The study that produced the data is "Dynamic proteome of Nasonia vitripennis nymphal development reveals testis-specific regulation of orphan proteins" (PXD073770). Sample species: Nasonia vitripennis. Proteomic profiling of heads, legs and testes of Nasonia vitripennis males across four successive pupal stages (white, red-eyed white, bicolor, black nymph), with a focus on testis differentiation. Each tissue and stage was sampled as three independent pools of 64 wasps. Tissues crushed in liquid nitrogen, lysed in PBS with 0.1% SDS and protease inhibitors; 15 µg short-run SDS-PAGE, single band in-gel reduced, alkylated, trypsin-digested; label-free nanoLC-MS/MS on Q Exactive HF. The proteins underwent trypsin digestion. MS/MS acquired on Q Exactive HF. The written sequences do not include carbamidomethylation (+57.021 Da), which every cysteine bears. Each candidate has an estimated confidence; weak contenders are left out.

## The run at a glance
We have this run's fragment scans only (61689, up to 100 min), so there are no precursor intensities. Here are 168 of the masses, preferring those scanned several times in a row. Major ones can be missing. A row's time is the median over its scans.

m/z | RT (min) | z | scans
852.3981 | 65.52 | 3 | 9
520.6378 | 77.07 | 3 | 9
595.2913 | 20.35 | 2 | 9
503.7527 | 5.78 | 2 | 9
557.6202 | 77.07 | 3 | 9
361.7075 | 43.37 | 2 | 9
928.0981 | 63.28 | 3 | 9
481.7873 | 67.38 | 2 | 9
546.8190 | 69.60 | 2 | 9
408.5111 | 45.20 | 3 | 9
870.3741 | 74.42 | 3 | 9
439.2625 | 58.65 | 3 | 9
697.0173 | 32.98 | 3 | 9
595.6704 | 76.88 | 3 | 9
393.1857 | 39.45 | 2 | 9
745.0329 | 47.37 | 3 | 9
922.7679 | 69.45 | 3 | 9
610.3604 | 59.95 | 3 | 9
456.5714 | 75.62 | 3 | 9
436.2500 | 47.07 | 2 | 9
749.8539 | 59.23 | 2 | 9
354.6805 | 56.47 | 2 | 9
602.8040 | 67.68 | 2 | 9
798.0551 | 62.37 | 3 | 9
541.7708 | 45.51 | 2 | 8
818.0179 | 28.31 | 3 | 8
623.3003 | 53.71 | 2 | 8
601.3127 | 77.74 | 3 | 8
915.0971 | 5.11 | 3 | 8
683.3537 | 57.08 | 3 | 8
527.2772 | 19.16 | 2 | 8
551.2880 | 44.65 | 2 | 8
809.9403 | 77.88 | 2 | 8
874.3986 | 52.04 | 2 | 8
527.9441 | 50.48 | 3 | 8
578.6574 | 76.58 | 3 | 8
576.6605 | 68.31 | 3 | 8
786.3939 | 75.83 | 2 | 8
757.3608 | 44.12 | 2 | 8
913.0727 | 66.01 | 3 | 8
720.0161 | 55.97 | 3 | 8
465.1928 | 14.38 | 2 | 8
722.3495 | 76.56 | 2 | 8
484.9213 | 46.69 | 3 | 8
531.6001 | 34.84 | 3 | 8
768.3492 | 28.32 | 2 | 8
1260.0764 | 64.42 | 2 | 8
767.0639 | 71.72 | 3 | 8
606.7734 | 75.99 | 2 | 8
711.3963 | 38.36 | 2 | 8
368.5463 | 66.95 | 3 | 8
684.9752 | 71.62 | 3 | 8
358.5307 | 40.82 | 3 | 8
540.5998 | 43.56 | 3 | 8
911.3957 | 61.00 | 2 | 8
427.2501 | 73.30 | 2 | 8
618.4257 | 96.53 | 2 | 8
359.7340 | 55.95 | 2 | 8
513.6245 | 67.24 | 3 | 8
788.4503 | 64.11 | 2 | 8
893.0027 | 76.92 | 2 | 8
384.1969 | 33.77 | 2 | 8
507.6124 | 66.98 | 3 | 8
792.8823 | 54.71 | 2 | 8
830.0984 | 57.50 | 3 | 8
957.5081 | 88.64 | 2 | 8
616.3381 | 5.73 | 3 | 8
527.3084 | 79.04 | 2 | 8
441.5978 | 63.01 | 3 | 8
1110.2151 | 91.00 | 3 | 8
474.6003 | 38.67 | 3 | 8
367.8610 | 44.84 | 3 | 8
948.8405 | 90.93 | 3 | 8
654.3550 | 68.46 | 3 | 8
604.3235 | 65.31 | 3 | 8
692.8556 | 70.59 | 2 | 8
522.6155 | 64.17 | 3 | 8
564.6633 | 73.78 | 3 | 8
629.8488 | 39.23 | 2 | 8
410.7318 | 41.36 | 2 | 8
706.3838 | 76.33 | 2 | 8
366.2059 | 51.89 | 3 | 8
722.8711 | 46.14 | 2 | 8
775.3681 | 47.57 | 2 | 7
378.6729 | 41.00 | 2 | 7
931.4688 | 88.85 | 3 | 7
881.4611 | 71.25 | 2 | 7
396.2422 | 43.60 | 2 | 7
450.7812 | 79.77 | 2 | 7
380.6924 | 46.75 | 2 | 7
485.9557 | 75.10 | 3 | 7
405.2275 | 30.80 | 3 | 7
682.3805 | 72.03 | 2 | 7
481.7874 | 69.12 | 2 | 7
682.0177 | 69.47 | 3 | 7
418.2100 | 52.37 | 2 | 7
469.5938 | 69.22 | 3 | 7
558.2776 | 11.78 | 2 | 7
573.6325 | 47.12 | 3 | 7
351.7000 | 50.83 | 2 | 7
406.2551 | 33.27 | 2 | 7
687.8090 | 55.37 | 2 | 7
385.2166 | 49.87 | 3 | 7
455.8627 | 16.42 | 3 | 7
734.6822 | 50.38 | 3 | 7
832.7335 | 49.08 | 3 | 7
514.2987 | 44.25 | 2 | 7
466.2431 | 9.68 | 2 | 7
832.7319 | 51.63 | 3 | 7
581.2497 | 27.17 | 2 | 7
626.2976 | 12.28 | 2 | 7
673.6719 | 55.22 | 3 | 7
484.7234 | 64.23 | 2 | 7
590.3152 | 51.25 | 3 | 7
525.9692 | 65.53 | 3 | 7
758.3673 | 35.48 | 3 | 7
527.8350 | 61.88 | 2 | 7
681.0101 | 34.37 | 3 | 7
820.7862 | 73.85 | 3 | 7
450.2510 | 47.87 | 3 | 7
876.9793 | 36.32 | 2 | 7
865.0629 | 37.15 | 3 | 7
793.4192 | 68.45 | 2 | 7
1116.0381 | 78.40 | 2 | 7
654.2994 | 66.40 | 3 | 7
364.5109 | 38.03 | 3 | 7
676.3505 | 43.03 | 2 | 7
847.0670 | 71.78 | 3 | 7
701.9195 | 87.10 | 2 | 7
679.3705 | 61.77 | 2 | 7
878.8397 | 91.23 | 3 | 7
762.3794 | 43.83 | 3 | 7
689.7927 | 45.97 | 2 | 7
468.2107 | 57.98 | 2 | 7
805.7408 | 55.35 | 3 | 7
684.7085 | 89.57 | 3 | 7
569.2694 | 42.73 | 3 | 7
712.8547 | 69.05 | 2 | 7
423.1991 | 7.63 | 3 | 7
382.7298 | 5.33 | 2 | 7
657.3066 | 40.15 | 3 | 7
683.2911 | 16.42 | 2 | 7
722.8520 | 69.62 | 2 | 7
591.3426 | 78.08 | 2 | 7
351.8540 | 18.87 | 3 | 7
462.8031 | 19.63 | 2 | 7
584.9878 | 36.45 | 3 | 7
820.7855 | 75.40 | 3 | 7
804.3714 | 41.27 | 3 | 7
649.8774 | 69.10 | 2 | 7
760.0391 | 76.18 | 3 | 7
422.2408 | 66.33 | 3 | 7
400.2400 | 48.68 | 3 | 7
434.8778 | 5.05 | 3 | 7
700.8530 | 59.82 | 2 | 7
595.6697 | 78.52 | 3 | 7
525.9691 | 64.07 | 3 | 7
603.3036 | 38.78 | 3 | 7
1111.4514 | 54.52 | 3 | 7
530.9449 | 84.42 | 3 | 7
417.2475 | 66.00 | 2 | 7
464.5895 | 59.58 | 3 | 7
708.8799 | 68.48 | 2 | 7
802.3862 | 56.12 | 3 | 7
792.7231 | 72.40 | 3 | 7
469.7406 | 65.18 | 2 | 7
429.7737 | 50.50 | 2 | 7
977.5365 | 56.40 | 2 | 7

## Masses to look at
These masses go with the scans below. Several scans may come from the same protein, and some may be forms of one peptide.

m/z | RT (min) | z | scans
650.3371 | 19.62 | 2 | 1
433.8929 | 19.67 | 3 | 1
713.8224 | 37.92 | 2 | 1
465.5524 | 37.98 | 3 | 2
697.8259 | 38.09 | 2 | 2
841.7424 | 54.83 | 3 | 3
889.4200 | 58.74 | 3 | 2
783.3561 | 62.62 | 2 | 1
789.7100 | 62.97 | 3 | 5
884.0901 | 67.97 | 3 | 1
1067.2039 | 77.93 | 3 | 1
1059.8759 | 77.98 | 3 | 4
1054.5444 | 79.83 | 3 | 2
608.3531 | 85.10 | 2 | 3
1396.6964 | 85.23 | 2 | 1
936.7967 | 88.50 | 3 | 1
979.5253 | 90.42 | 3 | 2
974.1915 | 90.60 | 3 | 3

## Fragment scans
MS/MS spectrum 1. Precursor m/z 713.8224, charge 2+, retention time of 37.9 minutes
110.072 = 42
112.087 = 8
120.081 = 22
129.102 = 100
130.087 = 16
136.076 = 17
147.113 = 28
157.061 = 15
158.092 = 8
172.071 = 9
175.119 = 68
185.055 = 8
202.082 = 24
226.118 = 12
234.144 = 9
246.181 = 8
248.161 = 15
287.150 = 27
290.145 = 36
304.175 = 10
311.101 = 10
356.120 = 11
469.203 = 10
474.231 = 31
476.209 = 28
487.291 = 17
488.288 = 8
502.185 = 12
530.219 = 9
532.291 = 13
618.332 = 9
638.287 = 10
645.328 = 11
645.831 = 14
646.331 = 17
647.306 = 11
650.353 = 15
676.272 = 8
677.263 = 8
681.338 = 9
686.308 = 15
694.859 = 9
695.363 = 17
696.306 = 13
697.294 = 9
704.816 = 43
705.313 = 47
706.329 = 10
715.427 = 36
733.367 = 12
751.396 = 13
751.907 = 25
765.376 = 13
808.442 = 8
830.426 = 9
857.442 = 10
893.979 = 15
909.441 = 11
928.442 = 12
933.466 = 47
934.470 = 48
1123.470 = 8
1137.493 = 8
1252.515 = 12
Call: FRVENSW(diox)GEDR
Posterior probability: 90%
Source protein: Bleomycin hydrolase (100117484, A0A7M7G134)
Marked peaks: imm. R-NH3 (112.087), imm. F (120.081), y_1-NH3 (158.092), y_1 (175.119), b_2-NH3 (287.150), y_2 (290.145), b_2 (304.175), y_4 (476.209), b_4 (532.291), a_5 (618.332), b_5 (646.331), y_5-H2O (676.272), y_5-NH3 (677.263), precursor-H2O^2+ (704.816), precursor-NH3^2+ (705.313), b_6 (733.367), y_9 (1123.470), b_9 (1137.493), b_10 (1252.515)

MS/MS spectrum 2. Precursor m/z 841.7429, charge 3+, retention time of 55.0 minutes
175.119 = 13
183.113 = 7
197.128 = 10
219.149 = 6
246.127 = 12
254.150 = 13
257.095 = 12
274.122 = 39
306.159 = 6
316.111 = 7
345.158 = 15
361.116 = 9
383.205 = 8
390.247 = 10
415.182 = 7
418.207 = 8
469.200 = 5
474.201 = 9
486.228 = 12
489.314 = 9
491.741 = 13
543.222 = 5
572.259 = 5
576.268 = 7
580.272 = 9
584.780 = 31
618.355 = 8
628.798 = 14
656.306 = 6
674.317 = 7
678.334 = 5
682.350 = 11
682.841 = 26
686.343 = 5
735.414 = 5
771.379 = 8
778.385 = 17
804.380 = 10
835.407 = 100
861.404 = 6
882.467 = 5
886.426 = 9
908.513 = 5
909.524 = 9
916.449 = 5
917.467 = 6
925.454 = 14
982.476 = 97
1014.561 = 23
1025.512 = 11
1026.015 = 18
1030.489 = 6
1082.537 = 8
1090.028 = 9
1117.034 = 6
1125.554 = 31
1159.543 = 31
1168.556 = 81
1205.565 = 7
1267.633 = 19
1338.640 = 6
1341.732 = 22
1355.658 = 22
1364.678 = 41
Call: LCAESIKNNEPVWFGCEVSKR
Posterior probability: 99%
Source protein: Bleomycin hydrolase (100117484, A0A7M7G134)
Marked peaks: y_1 (175.119), internal PV (197.128), a_2 (246.127), b_2 (274.122), b_3 (345.158), internal CAE (361.116), internal PVW (383.205), y_3 (390.247), y_7^2+ (418.207), b_4 (474.201), internal KNNE (486.228), y_4 (489.314), y_8^2+ (491.741), b_5-H2O (543.222), y_9-NH3^2+ (576.268), b_10^2+ (580.272), y_9^2+ (584.780), y_5 (618.355), b_11^2+ (628.798), b_6-H2O (656.306), b_6 (674.317), b_12^2+ (678.334), y_11^2+ (682.841), b_13^2+ (771.379), y_6 (778.385), y_13^2+ (804.380), y_7 (835.407), y_14^2+ (861.404), b_8 (916.449), y_15^2+ (925.454), y_8 (982.476), y_17^2+ (1025.512), y_17^2+ isotope (1026.015), b_9 (1030.489), y_18^2+ (1090.028), y_19-NH3^2+ (1117.034), y_19^2+ (1125.554), b_10 (1159.543), y_9 (1168.556), y_20^2+ (1205.565), y_10 (1267.633), b_12-NH3 (1338.640), b_12 (1355.658), y_11 (1364.678)

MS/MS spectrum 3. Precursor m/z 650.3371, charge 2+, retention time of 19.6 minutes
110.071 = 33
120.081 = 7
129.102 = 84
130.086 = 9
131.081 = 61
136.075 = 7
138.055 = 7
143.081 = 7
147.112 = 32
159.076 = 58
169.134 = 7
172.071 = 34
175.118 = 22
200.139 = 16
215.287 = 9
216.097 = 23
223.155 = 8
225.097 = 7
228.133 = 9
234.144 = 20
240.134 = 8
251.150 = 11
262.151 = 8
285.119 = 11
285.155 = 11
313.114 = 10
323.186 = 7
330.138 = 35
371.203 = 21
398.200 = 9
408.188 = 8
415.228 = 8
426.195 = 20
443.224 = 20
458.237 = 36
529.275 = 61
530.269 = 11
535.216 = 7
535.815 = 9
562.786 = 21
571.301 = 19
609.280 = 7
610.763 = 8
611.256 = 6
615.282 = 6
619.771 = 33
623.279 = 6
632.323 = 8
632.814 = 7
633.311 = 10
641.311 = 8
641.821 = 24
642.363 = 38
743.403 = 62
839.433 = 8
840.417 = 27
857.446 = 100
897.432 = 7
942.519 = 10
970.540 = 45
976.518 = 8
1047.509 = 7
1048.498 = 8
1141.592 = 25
Call: SAGNLNTIASHSK
Posterior probability: 99%
Source protein: Uncharacterized protein (100120194, A0A7M7G4G9)
Marked peaks: imm. H (110.071), y_1-H2O (129.102), y_1-NH3 (130.086), a_2 (131.081), y_1 (147.112), b_2 (159.076), internal GN (172.071), internal NL-CO (200.139), b_3 (216.097), internal SH (225.097), internal NL (228.133), y_2 (234.144), internal GNL (285.155), b_4-NH3 (313.114), b_4 (330.138), y_3 (371.203), a_5 (415.228), b_5-NH3 (426.195), b_5 (443.224), y_4 (458.237), y_5 (529.275), y_11-NH3^2+ (562.786), y_11^2+ (571.301), precursor-NH3^2+ (641.821), y_7 (743.403), y_8-H2O (839.433), y_8-NH3 (840.417), y_8 (857.446), y_11 (1141.592)

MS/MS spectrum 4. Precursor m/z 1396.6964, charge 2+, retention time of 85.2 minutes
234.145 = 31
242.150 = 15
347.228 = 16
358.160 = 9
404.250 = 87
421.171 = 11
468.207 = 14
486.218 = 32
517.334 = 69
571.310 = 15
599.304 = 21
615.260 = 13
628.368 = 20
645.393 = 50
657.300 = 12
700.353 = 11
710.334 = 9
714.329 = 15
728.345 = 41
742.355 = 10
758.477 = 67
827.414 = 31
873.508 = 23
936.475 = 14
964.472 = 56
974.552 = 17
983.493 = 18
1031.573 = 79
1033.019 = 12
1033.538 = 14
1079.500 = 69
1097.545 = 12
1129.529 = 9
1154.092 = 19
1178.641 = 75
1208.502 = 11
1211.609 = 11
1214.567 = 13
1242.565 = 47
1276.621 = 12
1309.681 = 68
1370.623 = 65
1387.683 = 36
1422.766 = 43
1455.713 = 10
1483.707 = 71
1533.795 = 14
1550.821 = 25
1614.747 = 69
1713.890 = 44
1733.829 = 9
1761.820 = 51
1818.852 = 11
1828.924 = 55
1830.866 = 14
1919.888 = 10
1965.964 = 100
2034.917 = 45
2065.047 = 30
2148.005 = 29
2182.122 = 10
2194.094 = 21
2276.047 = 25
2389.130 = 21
Call: AGIEDIEVHDYQLMFGTDIQLGLSK
Posterior probability: 99%
Source protein: Bleomycin hydrolase (100117484, A0A7M7G134)
Marked peaks: y_2 (234.145), b_3 (242.150), y_3 (347.228), internal IED (358.160), y_4 (404.250), internal FGTD (421.171), b_5-H2O (468.207), b_5 (486.218), y_5 (517.334), a_6 (571.310), b_6 (599.304), y_6-NH3 (628.368), y_6 (645.393), a_7 (700.353), b_7-H2O (710.334), b_7 (728.345), b_13^2+ (742.355), y_7 (758.477), b_8 (827.414), y_8 (873.508), a_9 (936.475), b_9 (964.472), y_9 (974.552), y_17^2+ (983.493), y_10 (1031.573), y_18^2+ (1033.019), b_10 (1079.500), y_19^2+ (1097.545), b_20-H2O^2+ (1129.529), y_20^2+ (1154.092), y_11 (1178.641), y_21^2+ (1211.609), b_22-H2O^2+ (1214.567), b_11 (1242.565), y_12 (1309.681), b_12 (1370.623), precursor-H2O^2+ (1387.683), y_13 (1422.766), a_13 (1455.713), b_13 (1483.707), y_14-NH3 (1533.795), y_14 (1550.821), b_14 (1614.747), y_15 (1713.890), a_15 (1733.829), b_15 (1761.820), b_16 (1818.852), y_16 (1828.924), b_17 (1919.888), y_17 (1965.964), b_18 (2034.917), y_18 (2065.047), b_19 (2148.005), y_19 (2194.094), b_20 (2276.047), b_21 (2389.130)

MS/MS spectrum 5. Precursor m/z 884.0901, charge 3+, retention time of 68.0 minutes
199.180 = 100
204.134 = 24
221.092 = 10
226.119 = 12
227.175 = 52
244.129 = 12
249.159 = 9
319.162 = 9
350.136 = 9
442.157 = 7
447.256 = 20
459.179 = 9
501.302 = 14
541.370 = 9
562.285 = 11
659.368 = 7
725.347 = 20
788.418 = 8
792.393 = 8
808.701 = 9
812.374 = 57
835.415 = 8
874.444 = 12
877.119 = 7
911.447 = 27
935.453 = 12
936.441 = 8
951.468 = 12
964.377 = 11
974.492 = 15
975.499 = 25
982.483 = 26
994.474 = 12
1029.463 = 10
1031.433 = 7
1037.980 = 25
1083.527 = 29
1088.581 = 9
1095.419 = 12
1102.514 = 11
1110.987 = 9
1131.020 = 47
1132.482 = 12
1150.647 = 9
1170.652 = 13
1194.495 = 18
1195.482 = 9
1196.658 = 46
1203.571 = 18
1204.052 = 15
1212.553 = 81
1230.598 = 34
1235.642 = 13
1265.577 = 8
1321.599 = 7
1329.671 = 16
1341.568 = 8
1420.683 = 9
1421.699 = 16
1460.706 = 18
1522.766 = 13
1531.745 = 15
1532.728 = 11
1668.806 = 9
Call: LLYGESSMTHAMVFTAVSYDKDGK
Posterior probability: 99%
Source protein: Bleomycin hydrolase (100117484, A0A7M7G134)
Marked peaks: a_2 (199.180), y_2 (204.134), internal YG (221.092), b_2 (227.175), internal DK (244.129), y_3 (319.162), internal YGE (350.136), b_4 (447.256), y_5 (562.285), y_6 (725.347), y_22^3+ (808.701), y_7 (812.374), y_8 (911.447), y_9 (982.483), y_18^2+ (994.474), y_19-NH3^2+ (1029.463), y_19^2+ (1037.980), y_10 (1083.527), b_20^2+ (1102.514), y_21^2+ (1131.020), y_22-NH3^2+ (1204.052), y_22^2+ (1212.553), y_11 (1230.598), b_12 (1321.599), y_12 (1329.671), b_13 (1420.683), y_13 (1460.706), y_14 (1531.745), b_15 (1668.806)

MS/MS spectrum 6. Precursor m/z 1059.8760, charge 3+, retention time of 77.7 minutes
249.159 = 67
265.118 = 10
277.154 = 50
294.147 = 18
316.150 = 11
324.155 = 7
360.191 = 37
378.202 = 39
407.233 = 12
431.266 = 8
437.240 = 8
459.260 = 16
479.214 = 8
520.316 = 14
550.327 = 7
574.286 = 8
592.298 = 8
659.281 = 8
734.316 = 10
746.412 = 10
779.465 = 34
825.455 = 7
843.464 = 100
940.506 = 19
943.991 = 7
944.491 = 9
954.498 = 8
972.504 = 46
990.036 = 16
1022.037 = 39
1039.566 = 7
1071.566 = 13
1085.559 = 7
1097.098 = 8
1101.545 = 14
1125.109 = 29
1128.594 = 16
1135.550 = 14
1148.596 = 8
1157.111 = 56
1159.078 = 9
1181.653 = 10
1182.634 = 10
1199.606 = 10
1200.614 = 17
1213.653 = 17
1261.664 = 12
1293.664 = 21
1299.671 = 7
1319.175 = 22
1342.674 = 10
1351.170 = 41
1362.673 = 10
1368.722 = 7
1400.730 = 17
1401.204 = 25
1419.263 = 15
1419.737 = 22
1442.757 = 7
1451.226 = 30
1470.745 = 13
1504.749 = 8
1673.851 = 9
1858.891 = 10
Call: IYTVDCLGNVVGGRPTIYNNQPPELLM(ox)K
Posterior probability: 99%
Source protein: Bleomycin hydrolase (100117484, A0A7M7G134)
Marked peaks: a_2 (249.159), internal YT (265.118), b_2 (277.154), y_2 (294.147), internal TVD (316.150), internal PPE (324.155), b_3-H2O (360.191), b_3 (378.202), y_3 (407.233), internal PPEL (437.240), b_4-H2O (459.260), internal YTVD (479.214), y_4 (520.316), internal PPELL (550.327), b_5-H2O (574.286), b_5 (592.298), b_6-H2O (734.316), y_6 (746.412), y_7-CH4SO (779.465), y_7-H2O (825.455), y_7 (843.464), y_17-CH4SO^2+ (940.506), y_16^2+ (943.991), y_16^2+ isotope (944.491), y_8-NH3 (954.498), y_17^2+ (972.504), y_18-CH4SO^2+ (990.036), y_18^2+ (1022.037), y_19-CH4SO^2+ (1039.566), y_19^2+ (1071.566), y_9 (1085.559), y_21-CH4SO^2+ (1125.109), y_20^2+ (1128.594), b_10 (1135.550), y_21-NH3^2+ (1148.596), y_21^2+ (1157.111), b_21-H2O^2+ (1159.078), y_22-CH4SO^2+ (1181.653), y_10 (1199.606), y_22^2+ (1213.653), y_23-CH4SO^2+ (1261.664), y_23^2+ (1293.664), y_24-CH4SO^2+ (1319.175), y_24-NH3^2+ (1342.674), y_24^2+ (1351.170), y_11 (1362.673), y_26^2+ (1451.226), b_14 (1504.749), y_14 (1673.851)

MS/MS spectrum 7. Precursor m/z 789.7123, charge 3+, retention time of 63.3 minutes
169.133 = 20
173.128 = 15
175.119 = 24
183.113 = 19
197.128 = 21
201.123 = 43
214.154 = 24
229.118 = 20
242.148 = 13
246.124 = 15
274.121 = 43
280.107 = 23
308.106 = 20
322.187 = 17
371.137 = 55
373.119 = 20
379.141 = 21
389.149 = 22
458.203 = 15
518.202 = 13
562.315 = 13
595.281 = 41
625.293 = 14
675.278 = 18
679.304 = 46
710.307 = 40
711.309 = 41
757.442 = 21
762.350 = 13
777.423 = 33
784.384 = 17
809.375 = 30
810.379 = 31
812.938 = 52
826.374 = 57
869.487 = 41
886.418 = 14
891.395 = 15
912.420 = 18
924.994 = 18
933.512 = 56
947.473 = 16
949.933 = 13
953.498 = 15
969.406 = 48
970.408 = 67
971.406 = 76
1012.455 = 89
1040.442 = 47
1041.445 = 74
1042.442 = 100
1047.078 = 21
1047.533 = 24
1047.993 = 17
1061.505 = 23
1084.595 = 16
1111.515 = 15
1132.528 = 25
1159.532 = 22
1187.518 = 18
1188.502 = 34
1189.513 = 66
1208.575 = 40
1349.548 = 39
Against scan 2, the neutral mass is about 156.09 Da lighter. The peaks in common include scan 2's b_2 and b_10. Shifted by that mass, divided by the ion's charge: scan 2's y_7 to 679.304 (y_6 here), y_8 to 826.374 (y_7 here), y_9 to 1012.455 (y_8 here), y_11 to 1208.575 (y_10 here), y_17^2+ to 947.473 (y_16^2+ here).
Call: LCAESIKNNEPVWFGCEVSK
Posterior probability: 90%
Source protein: Bleomycin hydrolase (100117484, A0A7M7G134)
Marked peaks: a_2 (246.124), b_2 (274.121), y_6 (679.304), y_7 (826.374), y_16^2+ (947.473), y_8 (1012.455), y_9 (1111.515), b_10 (1159.532), y_10 (1208.575)

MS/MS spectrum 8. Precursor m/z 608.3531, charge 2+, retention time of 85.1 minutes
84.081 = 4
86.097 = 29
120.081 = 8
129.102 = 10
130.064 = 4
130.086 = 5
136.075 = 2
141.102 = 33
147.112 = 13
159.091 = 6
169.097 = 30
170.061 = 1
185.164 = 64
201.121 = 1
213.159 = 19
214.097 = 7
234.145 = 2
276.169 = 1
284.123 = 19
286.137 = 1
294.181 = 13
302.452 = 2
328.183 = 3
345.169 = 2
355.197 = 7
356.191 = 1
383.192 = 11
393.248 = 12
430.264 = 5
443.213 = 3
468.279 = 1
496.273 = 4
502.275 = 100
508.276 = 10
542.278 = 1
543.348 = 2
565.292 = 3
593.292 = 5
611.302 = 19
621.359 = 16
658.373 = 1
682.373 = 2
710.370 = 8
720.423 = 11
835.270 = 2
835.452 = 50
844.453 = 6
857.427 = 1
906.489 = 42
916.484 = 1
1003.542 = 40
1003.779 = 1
Call: LVPADVLDVFK
Posterior probability: 99%
Source protein: Bleomycin hydrolase (100117484, A0A7M7G134)
Marked peaks: imm. K-NH3 (84.081), imm. L/I (86.097), imm. F (120.081), y_1-H2O (129.102), y_1-NH3 (130.086), internal PA-CO (141.102), y_1 (147.112), internal PA (169.097), a_2 (185.164), b_2 (213.159), y_2-H2O (276.169), internal PAD (284.123), internal ADV (286.137), y_2 (294.181), internal DVL (328.183), internal VPAD (383.192), y_3 (393.248), internal DVLD (443.213), a_5 (468.279), b_5 (496.273), y_9^2+ (502.275), y_4 (508.276), internal PADVLD (611.302), y_5 (621.359), y_6 (720.423), y_7 (835.452), y_8 (906.489), y_9 (1003.542)

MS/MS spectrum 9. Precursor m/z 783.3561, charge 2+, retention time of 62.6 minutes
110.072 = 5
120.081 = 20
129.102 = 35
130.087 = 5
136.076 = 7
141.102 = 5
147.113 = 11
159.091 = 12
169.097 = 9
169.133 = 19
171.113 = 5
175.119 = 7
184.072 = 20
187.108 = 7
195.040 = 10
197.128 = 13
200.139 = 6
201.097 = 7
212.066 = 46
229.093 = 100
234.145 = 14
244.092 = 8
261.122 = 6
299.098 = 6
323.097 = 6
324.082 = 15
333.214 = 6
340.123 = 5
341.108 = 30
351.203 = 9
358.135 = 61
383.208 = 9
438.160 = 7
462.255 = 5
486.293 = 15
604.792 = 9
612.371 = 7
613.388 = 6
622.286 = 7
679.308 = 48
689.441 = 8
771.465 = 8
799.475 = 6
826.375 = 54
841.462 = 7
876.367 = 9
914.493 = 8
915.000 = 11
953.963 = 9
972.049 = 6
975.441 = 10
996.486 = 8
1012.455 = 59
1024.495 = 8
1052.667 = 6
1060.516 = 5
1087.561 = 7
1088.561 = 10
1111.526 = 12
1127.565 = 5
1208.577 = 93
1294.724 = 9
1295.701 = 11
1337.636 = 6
Against scan 7, the neutral mass is about 801.42 Da lighter. Recurring here: that scan's y_6, y_7, y_8, y_9 and y_10.
Call: NNEPVWFGCEVSK
Posterior probability: 99%
Source protein: Bleomycin hydrolase (100117484, A0A7M7G134)
Marked peaks: imm. F (120.081), y_1-H2O (129.102), y_1-NH3 (130.087), y_1 (147.113), imm. W (159.091), internal VS-H2O (169.097), internal PV-CO (169.133), internal VS (187.108), internal PV (197.128), a_2 (201.097), b_2-NH3 (212.066), b_2 (229.093), y_2 (234.145), internal NE (244.092), y_3 (333.214), b_3-H2O (340.123), b_3-NH3 (341.108), b_3 (358.135), internal PVW (383.208), b_4-NH3 (438.160), y_4 (462.255), y_10^2+ (604.792), y_5 (622.286), y_6 (679.308), y_7 (826.375), y_8 (1012.455), y_9 (1111.526), y_10 (1208.577)

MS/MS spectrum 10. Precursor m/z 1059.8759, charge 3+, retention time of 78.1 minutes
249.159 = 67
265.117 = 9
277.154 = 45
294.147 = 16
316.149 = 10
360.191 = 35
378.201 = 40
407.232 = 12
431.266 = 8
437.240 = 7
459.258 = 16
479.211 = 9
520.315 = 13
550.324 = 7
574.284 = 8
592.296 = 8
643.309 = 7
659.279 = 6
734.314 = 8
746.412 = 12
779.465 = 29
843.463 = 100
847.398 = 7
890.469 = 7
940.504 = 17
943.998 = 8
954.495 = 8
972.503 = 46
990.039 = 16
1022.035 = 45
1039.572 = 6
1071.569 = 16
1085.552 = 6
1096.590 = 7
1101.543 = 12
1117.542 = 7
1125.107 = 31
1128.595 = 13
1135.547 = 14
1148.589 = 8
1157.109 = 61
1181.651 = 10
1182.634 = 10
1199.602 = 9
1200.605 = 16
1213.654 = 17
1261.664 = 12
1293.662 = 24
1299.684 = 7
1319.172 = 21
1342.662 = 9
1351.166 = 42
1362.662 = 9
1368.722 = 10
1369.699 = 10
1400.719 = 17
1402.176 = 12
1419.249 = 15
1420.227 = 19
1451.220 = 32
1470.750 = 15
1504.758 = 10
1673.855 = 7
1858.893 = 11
Same precursor as scan 6 and at about the same time. Shared peaks include scan 6's y_18^2+, y_19^2+, y_20^2+, y_21^2+, y_22^2+, y_23^2+, y_24^2+ and y_26^2+.
Call: IYTVDCLGNVVGGRPTIYNNQPPELLM(ox)K
Posterior probability: 99%
Source protein: Bleomycin hydrolase (100117484, A0A7M7G134)
Marked peaks: a_2 (249.159), internal YT (265.117), b_2 (277.154), y_2 (294.147), internal TVD (316.149), b_3-H2O (360.191), b_3 (378.201), y_3 (407.232), internal PPEL (437.240), b_4-H2O (459.258), internal YTVD (479.211), y_4 (520.315), internal PPELL (550.324), b_5-H2O (574.284), b_5 (592.296), b_6-H2O (734.314), y_6 (746.412), y_7-CH4SO (779.465), y_7 (843.463), b_7-H2O (847.398), y_17-CH4SO^2+ (940.504), y_16^2+ (943.998), y_8-NH3 (954.495), y_17^2+ (972.503), y_18-CH4SO^2+ (990.039), y_18^2+ (1022.035), y_19-CH4SO^2+ (1039.572), y_19^2+ (1071.569), y_9 (1085.552), y_20-CH4SO^2+ (1096.590), b_10-H2O (1117.542), y_21-CH4SO^2+ (1125.107), y_20^2+ (1128.595), b_10 (1135.547), y_21-NH3^2+ (1148.589), y_21^2+ (1157.109), y_22-CH4SO^2+ (1181.651), y_10 (1199.602), y_22^2+ (1213.654), y_23-CH4SO^2+ (1261.664), y_23^2+ (1293.662), y_24-CH4SO^2+ (1319.172), y_24-NH3^2+ (1342.662), y_24^2+ (1351.166), y_11 (1362.662), y_25^2+ (1400.719), y_26^2+ (1451.220), b_14 (1504.758), y_14 (1673.855)

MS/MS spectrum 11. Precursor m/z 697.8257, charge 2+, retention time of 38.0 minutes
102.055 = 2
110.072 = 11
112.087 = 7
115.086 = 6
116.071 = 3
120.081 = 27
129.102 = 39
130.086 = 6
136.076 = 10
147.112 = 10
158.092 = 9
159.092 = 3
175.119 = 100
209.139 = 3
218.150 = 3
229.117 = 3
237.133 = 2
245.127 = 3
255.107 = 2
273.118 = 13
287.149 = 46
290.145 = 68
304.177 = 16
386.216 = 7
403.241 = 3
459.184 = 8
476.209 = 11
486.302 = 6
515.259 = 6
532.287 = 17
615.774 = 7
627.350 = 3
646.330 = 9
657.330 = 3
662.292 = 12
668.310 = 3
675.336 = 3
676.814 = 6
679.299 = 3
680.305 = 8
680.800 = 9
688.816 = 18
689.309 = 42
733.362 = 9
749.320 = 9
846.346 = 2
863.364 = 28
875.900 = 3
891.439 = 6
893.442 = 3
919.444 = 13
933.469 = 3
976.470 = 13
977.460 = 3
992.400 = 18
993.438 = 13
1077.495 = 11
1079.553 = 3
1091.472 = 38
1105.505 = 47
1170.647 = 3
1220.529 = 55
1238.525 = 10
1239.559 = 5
Against scan 1, this peptide measures about 31.99 Da lighter. Recurring here: scan 1's b_2, b_4, b_5, b_6, y_1, y_2 and y_4. Shifted by that mass: that scan's b_9 to 1105.505, b_10 to 1220.529, y_9 to 1091.472.
Call: FRVENSWGEDR
Posterior probability: 99%
Source protein: Bleomycin hydrolase (100117484, A0A7M7G134)
Marked peaks: imm. E (102.055), imm. R-NH3 (112.087), imm. F (120.081), y_1-NH3 (158.092), imm. W (159.092), y_1 (175.119), internal VE (229.117), y_2-NH3 (273.118), b_2-NH3 (287.149), y_2 (290.145), b_2 (304.177), b_3-NH3 (386.216), b_3 (403.241), y_4-NH3 (459.184), y_4 (476.209), b_4-NH3 (515.259), b_4 (532.287), y_10-NH3^2+ (615.774), b_5 (646.330), y_5 (662.292), precursor-H2O^2+ (688.816), precursor-NH3^2+ (689.309), b_6 (733.362), y_6 (749.320), y_7-NH3 (846.346), y_7 (863.364), b_7 (919.444), b_8 (976.470), y_8 (992.400), y_9 (1091.472), b_9 (1105.505), b_10 (1220.529)

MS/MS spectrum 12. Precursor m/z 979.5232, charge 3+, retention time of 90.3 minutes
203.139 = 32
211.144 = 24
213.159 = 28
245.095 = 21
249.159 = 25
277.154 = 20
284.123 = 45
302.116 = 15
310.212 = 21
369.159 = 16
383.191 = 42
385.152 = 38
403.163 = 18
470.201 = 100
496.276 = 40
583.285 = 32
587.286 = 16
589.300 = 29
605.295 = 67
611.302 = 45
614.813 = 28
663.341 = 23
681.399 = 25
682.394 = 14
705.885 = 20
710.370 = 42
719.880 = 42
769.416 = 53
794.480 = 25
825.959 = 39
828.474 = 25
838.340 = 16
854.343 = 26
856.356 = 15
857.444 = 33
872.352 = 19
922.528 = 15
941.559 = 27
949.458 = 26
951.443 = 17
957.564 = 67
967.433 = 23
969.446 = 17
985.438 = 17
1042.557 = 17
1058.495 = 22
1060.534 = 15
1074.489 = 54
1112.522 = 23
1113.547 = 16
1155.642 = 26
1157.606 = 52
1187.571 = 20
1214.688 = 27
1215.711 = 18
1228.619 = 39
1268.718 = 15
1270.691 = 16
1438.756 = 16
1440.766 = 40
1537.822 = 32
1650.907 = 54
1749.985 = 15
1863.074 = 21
Call: LVPADVLDVFKQDPIVLPAWDPM(ox)GTLA
Posterior probability: 85%
Source protein: Bleomycin hydrolase (100117484, A0A7M7G134)
Marked peaks: y_2 (203.139), b_2 (213.159), internal PAD (284.123), internal PM(ox)G (302.116), b_3 (310.212), internal VPAD (383.191), internal PM(ox)GT (403.163), internal PAWD (470.201), b_5 (496.276), y_6-H2O (587.286), y_6 (605.295), internal PADVLD (611.302), b_14^2+ (769.416), b_15^2+ (825.959), b_9 (922.528), y_10 (1074.489), y_11 (1187.571), b_13 (1440.766), b_14 (1537.822), b_15 (1650.907), b_16 (1749.985), b_17 (1863.074)

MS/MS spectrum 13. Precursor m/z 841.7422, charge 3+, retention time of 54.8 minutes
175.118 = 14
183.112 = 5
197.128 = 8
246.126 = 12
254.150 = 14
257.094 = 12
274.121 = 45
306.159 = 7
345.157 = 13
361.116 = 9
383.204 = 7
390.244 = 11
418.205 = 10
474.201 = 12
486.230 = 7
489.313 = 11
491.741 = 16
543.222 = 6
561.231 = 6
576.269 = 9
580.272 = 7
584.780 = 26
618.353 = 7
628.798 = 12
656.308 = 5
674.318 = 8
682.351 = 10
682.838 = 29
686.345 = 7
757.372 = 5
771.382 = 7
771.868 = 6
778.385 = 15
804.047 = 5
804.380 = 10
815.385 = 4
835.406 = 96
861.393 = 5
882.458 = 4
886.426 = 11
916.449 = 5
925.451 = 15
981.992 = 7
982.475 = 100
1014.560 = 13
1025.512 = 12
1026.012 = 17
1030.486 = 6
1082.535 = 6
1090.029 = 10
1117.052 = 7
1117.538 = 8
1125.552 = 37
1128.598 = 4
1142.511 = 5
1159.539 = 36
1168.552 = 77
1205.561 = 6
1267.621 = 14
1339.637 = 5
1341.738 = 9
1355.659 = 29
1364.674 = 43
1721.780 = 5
The same precursor as scan 2 and at about the same time. The peaks in common include that scan's y_11, y_11^2+, y_13^2+, y_15^2+, y_17^2+, y_18^2+, y_19^2+ and y_20^2+.
Call: LCAESIKNNEPVWFGCEVSKR
Posterior probability: 99%
Source protein: Bleomycin hydrolase (100117484, A0A7M7G134)
Marked peaks: y_1 (175.118), internal PV (197.128), a_2 (246.126), b_2 (274.121), b_3 (345.157), internal CAE (361.116), internal PVW (383.204), y_3 (390.244), y_7^2+ (418.205), b_4 (474.201), internal KNNE (486.230), y_4 (489.313), y_8^2+ (491.741), b_5-H2O (543.222), b_5 (561.231), y_9-NH3^2+ (576.269), b_10^2+ (580.272), y_9^2+ (584.780), y_5 (618.353), b_11^2+ (628.798), b_6-H2O (656.308), b_6 (674.318), y_11^2+ (682.838), y_6 (778.385), y_20^3+ (804.047), y_13^2+ (804.380), y_7 (835.406), b_8 (916.449), y_15^2+ (925.451), y_16^2+ (981.992), y_8 (982.475), y_17^2+ (1025.512), y_17^2+ isotope (1026.012), b_9 (1030.486), y_18^2+ (1090.029), y_19^2+ (1125.552), b_10-NH3 (1142.511), b_10 (1159.539), y_9 (1168.552), y_20^2+ (1205.561), y_10 (1267.621), b_12 (1355.659), y_11 (1364.674)

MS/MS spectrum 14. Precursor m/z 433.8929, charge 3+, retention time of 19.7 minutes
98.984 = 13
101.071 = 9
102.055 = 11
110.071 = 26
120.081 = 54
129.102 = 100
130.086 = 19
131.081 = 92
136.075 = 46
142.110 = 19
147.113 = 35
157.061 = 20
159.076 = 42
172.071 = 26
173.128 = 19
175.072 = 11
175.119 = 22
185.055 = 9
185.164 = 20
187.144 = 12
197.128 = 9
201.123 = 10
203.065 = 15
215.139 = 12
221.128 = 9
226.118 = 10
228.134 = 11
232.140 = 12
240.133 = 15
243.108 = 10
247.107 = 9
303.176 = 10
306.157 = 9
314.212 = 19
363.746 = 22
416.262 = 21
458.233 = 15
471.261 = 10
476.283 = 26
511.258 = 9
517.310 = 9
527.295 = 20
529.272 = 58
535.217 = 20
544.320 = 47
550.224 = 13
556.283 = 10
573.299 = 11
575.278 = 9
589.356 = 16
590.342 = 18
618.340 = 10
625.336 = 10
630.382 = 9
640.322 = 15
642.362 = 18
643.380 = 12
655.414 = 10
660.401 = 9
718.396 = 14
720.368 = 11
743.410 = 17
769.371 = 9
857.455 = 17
The same neutral mass as scan 3, at another charge and at about the same time. The peaks in common include scan 3's b_2, y_1, y_4, y_5, y_7 and y_8.
Call: SAGNLNTIASHSK
Posterior probability: 99%
Source protein: Uncharacterized protein (100120194, A0A7M7G4G9)
Marked peaks: imm. H (110.071), y_1-H2O (129.102), y_1-NH3 (130.086), a_2 (131.081), y_1 (147.113), b_2 (159.076), internal AGN (243.108), y_4 (458.233), y_5-H2O (511.258), y_5 (529.272), y_6-NH3 (625.336), y_6 (642.362), y_7 (743.410), y_8 (857.455)

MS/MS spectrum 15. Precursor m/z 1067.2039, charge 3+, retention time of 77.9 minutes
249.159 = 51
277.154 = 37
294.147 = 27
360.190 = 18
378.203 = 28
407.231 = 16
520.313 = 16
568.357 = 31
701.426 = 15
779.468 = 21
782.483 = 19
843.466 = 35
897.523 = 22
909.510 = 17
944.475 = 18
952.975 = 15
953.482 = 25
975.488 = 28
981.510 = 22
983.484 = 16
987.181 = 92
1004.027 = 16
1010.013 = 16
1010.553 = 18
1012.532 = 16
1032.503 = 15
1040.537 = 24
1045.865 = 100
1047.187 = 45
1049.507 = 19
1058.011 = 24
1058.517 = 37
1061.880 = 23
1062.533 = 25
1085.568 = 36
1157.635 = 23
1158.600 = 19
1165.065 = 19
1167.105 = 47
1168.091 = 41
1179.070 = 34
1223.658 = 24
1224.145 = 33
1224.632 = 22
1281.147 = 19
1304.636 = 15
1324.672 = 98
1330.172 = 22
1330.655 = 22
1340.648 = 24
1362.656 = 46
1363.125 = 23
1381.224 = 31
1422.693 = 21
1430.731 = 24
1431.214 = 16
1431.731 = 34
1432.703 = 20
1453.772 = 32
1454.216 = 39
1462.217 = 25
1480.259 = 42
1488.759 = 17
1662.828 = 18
Call: unidentified

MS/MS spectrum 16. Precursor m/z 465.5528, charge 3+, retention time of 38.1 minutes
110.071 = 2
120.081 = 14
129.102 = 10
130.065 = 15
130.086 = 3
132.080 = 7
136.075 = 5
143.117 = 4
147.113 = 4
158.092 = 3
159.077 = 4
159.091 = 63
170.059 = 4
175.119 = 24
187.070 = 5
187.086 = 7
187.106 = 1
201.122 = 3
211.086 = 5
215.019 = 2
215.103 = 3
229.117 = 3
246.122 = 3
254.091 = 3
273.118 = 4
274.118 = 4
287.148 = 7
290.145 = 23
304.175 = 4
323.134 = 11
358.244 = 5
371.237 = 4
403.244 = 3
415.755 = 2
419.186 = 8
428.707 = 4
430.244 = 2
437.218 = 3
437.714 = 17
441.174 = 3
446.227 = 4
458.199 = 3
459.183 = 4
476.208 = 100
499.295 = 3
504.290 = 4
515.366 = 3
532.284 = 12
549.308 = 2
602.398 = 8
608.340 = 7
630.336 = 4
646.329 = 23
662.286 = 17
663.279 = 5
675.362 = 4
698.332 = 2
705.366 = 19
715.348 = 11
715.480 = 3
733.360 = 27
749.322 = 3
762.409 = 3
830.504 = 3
The same neutral mass as scan 11, at another charge and at about the same time. Shared peaks include scan 11's b_4, b_5, b_6, y_1, y_2, y_4, y_5 and y_6.
Call: FRVENSWGEDR
Posterior probability: 99%
Source protein: Bleomycin hydrolase (100117484, A0A7M7G134)
Marked peaks: imm. F (120.081), y_1-NH3 (158.092), internal GE-CO (159.077), imm. W (159.091), y_1 (175.119), internal GE (187.070), internal VE-CO (201.122), internal VE (229.117), internal SW-CO (246.122), y_2-NH3 (273.118), internal SW (274.118), b_2-NH3 (287.148), y_2 (290.145), b_2 (304.175), y_5-NH3^2+ (323.134), b_3 (403.244), y_3 (419.186), y_4-H2O (458.199), y_4-NH3 (459.183), y_4 (476.208), a_4 (504.290), b_4 (532.284), b_5 (646.329), y_5 (662.286), a_6 (705.366), b_6-H2O (715.348), b_6 (733.360), y_6 (749.322)

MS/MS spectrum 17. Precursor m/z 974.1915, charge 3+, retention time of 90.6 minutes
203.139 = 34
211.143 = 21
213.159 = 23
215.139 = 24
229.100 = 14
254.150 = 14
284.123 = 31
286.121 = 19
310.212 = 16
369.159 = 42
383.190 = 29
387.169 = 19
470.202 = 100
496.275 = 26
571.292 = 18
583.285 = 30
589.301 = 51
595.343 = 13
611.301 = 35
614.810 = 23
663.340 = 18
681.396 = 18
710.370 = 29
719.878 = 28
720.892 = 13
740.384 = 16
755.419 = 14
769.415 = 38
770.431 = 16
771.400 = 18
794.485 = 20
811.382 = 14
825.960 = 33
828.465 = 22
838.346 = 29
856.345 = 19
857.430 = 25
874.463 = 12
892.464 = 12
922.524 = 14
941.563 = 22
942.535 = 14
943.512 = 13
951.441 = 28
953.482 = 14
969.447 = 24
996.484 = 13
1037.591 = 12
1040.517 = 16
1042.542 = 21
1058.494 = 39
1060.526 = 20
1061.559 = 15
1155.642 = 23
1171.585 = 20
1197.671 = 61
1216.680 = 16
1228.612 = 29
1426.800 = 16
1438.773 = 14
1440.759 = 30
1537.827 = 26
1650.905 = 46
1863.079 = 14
Against scan 12, this peptide measures about 16.00 Da lighter. Recurring here: that scan's b_9, b_13, b_14, b_14^2+, b_15, b_15^2+, b_17 and y_2. Shifted by that mass: scan 12's y_6 to 589.301, y_10 to 1058.494, y_11 to 1171.585.
Call: LVPADVLDVFKQDPIVLPAWDPMGTLA
Posterior probability: 99%
Source protein: Bleomycin hydrolase (100117484, A0A7M7G134)
Marked peaks: y_2 (203.139), b_2 (213.159), internal PAD (284.123), internal PMG (286.121), b_3 (310.212), internal VPAD (383.190), internal PMGT (387.169), internal PAWD (470.202), b_5 (496.275), y_6-H2O (571.292), y_6 (589.301), b_6 (595.343), internal PADVLD (611.301), b_13^2+ (720.892), b_14^2+ (769.415), b_15^2+ (825.960), b_9 (922.524), y_10 (1058.494), y_11 (1171.585), b_13 (1440.759), b_14 (1537.827), b_15 (1650.905), b_17 (1863.079)

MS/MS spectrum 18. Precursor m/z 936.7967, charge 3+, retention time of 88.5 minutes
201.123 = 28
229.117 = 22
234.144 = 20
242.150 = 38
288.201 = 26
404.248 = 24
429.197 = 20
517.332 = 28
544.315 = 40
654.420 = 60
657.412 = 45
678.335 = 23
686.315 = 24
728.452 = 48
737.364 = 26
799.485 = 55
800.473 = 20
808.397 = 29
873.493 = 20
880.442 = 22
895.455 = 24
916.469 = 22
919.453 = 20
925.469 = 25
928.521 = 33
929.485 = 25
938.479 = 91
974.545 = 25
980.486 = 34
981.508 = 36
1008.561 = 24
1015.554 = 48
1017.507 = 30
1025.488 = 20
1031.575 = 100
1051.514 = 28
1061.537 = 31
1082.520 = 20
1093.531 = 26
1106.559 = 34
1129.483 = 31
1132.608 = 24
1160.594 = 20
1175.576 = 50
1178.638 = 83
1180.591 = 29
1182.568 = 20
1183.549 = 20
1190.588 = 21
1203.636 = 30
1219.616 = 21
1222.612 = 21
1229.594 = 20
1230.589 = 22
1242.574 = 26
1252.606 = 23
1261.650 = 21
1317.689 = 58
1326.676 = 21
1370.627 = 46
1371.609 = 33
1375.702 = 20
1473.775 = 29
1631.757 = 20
Compared with scan 4, the neutral mass is about 15.99 Da heavier. Recurring here: scan 4's b_12, y_2, y_4, y_5, y_8, y_9, y_10 and y_11. Shifted by that mass, divided by the ion's charge: scan 4's y_21^2+ to 1219.616.
Call: AGIEDIEVHDYQLM(ox)FGTDIQLGLSK
Posterior probability: 99%
Source protein: Bleomycin hydrolase (100117484, A0A7M7G134)
Marked peaks: y_2 (234.144), b_3 (242.150), y_4 (404.248), y_5 (517.332), y_8 (873.493), y_9 (974.545), y_10 (1031.575), b_19^2+ (1082.520), y_11 (1178.638), y_21^2+ (1219.616), b_11 (1242.574), b_12 (1370.627)

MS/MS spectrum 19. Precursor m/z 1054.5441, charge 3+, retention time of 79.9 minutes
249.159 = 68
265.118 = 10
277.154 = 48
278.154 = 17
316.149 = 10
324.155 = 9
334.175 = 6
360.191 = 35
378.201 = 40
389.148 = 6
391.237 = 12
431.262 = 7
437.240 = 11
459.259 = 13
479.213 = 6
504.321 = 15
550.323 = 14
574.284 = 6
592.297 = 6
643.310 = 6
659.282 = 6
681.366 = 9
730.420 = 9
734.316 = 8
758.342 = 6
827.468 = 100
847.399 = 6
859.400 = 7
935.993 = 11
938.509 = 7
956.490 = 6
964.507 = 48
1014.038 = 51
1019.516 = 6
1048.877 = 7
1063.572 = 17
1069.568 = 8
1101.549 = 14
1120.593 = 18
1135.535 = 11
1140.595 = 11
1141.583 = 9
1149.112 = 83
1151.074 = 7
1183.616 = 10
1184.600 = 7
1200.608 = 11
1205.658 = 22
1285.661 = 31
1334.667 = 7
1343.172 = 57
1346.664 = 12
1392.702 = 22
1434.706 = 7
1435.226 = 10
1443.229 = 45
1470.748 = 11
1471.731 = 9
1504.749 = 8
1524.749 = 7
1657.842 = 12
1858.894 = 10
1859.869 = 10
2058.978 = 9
Compared with scan 10, the neutral mass is about 16.00 Da lighter. Recurring here: that scan's b_2, b_3, b_5, b_10 and b_14. Shifted by that mass: scan 10's y_2 to 278.154, y_3 to 391.237, y_4 to 504.321, y_6 to 730.420, y_7 to 827.468.
Call: IYTVDCLGNVVGGRPTIYNNQPPELLMK
Posterior probability: 99%
Source protein: Bleomycin hydrolase (100117484, A0A7M7G134)
Marked peaks: a_2 (249.159), internal YT (265.118), b_2 (277.154), y_2 (278.154), internal TVD (316.149), internal PPE (324.155), b_3-H2O (360.191), b_3 (378.201), internal DCL (389.148), y_3 (391.237), internal PPEL (437.240), b_4-H2O (459.259), internal YTVD (479.213), y_4 (504.321), internal PPELL (550.323), b_5-H2O (574.284), b_5 (592.297), internal PPELLM (681.366), y_6 (730.420), b_6-H2O (734.316), y_7 (827.468), b_7-H2O (847.399), y_16^2+ (935.993), y_8-NH3 (938.509), y_17^2+ (964.507), y_18^2+ (1014.038), precursor-NH3^3+ (1048.877), y_19^2+ (1063.572), y_9 (1069.568), y_20^2+ (1120.593), b_10 (1135.535), y_21-NH3^2+ (1140.595), y_21^2+ (1149.112), y_10 (1183.616), y_22^2+ (1205.658), y_23^2+ (1285.661), y_24-NH3^2+ (1334.667), y_24^2+ (1343.172), y_11 (1346.664), y_25^2+ (1392.702), y_26-NH3^2+ (1434.706), y_26^2+ (1443.229), b_14 (1504.749), y_27^2+ (1524.749), y_14 (1657.842)

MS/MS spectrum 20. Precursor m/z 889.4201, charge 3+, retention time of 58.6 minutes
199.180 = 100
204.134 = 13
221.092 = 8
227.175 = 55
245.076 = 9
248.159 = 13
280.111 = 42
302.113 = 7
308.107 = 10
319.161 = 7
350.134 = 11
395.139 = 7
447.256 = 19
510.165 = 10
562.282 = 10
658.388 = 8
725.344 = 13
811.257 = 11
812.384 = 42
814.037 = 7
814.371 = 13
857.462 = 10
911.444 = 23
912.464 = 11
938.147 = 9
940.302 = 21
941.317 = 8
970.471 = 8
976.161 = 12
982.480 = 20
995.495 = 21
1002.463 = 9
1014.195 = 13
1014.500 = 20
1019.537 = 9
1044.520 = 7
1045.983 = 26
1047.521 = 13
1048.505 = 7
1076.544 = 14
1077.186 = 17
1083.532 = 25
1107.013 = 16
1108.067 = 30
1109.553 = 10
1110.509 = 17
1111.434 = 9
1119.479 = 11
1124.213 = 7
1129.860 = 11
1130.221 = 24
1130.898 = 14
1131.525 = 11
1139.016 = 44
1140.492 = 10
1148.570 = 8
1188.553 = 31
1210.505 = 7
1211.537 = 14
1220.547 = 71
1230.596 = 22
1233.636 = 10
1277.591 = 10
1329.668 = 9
Relative to scan 5, the neutral mass is about 15.99 Da heavier. The peaks in common include scan 5's y_5, y_6, y_7, y_8, y_9, y_10, y_11 and y_12. Shifted by that mass, divided by the ion's charge: that scan's b_20^2+ to 1110.509, y_18^2+ to 1002.463, y_19^2+ to 1045.983, y_21^2+ to 1139.016, y_22^2+ to 1220.547.
Call: LLYGESSMTHAM(ox)VFTAVSYDKDGK
Posterior probability: 55%
Not ruled out: LLYGESSM(ox)THAMVFTAVSYDKDGK (confidence 40%)
Too few site-determining ions to place the modification firmly.
Source protein: Bleomycin hydrolase (100117484, A0A7M7G134)
Marked peaks, taking the likeliest candidate: a_2 (199.180), y_2 (204.134), internal YG (221.092), b_2 (227.175), y_3 (319.161), internal YGE (350.134), b_4 (447.256), y_5 (562.282), y_6 (725.344), y_7 (812.384), y_8 (911.444), y_18-CH4SO^2+ (970.471), y_9 (982.480), y_18^2+ (1002.463), y_19^2+ (1045.983), y_10 (1083.532), y_21-CH4SO^2+ (1107.013), b_20^2+ (1110.509), y_21^2+ (1139.016), y_22-H2O^2+ (1211.537), y_22^2+ (1220.547), y_11 (1230.596), y_12 (1329.668)

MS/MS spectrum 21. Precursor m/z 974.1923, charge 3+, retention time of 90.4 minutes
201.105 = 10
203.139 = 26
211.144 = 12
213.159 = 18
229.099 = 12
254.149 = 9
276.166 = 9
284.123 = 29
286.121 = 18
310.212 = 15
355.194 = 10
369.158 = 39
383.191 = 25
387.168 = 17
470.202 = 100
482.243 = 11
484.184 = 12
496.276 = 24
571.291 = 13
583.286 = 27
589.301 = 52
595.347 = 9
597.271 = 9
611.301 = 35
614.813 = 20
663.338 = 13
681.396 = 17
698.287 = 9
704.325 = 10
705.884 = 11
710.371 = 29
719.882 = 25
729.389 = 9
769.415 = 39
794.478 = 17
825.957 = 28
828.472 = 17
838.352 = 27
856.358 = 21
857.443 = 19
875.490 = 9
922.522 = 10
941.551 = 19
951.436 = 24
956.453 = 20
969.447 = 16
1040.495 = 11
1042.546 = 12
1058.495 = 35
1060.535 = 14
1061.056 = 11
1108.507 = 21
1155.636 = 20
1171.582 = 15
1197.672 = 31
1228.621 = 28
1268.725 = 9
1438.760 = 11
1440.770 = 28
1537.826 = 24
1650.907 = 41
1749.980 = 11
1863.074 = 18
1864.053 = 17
The same precursor as scan 17 and at about the same time. Shared peaks include that scan's b_14^2+, b_15, b_15^2+, b_17, y_2, y_6, y_10 and y_11.
Call: LVPADVLDVFKQDPIVLPAWDPMGTLA
Posterior probability: 98%
Source protein: Bleomycin hydrolase (100117484, A0A7M7G134)
Marked peaks: y_2 (203.139), b_2 (213.159), internal PAD (284.123), internal PMG (286.121), b_3 (310.212), internal VPAD (383.191), internal PMGT (387.168), internal PAWD (470.202), b_5 (496.276), y_6-H2O (571.291), y_6 (589.301), b_6 (595.347), internal PADVLD (611.301), y_7 (704.325), b_14^2+ (769.415), b_15^2+ (825.957), b_16^2+ (875.490), b_9 (922.522), y_10 (1058.495), y_11 (1171.582), b_13 (1440.770), b_14 (1537.826), b_15 (1650.907), b_16 (1749.980), b_17 (1863.074)

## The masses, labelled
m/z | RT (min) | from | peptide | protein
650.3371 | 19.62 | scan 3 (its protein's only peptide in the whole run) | SAGNLNTIASHSK | Uncharacterized protein (A0A7M7G4G9) (rests on one peptide)
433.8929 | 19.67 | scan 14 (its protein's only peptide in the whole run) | SAGNLNTIASHSK | Uncharacterized protein (A0A7M7G4G9) (rests on one peptide)
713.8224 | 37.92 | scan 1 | FRVENSW(diox)GEDR | Bleomycin hydrolase (A0A7M7G134)
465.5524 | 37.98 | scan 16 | FRVENSWGEDR | Bleomycin hydrolase (A0A7M7G134)
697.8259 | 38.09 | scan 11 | FRVENSWGEDR | Bleomycin hydrolase (A0A7M7G134)
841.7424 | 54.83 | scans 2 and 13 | LCAESIKNNEPVWFGCEVSKR | Bleomycin hydrolase (A0A7M7G134)
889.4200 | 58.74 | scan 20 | LLYGESSMTHAM(ox)VFTAVSYDKDGK (site uncertain) | Bleomycin hydrolase (A0A7M7G134)
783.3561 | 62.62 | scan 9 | NNEPVWFGCEVSK | Bleomycin hydrolase (A0A7M7G134)
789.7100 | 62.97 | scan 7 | LCAESIKNNEPVWFGCEVSK | Bleomycin hydrolase (A0A7M7G134)
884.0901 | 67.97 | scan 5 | LLYGESSMTHAMVFTAVSYDKDGK | Bleomycin hydrolase (A0A7M7G134)
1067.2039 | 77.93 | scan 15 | unlabelled | -
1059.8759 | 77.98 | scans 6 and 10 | IYTVDCLGNVVGGRPTIYNNQPPELLM(ox)K | Bleomycin hydrolase (A0A7M7G134)
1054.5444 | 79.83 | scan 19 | IYTVDCLGNVVGGRPTIYNNQPPELLMK | Bleomycin hydrolase (A0A7M7G134)
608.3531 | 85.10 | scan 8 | LVPADVLDVFK | Bleomycin hydrolase (A0A7M7G134)
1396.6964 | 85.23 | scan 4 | AGIEDIEVHDYQLMFGTDIQLGLSK | Bleomycin hydrolase (A0A7M7G134)
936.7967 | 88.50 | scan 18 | AGIEDIEVHDYQLM(ox)FGTDIQLGLSK | Bleomycin hydrolase (A0A7M7G134)
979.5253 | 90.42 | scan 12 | LVPADVLDVFKQDPIVLPAWDPM(ox)GTLA | Bleomycin hydrolase (A0A7M7G134)
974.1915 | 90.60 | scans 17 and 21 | LVPADVLDVFKQDPIVLPAWDPMGTLA | Bleomycin hydrolase (A0A7M7G134)

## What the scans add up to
- Scans 1, 2, 4, 5, 6, 7, 8, 9, 10, 11, 12, 13, 16, 17, 18, 19, 20 and 21: 9 peptides of Bleomycin hydrolase (100117484, A0A7M7G134). These scans cover residues 285-333, 338-362, 366-389, 393-403 and 429-455 of its 456 residues.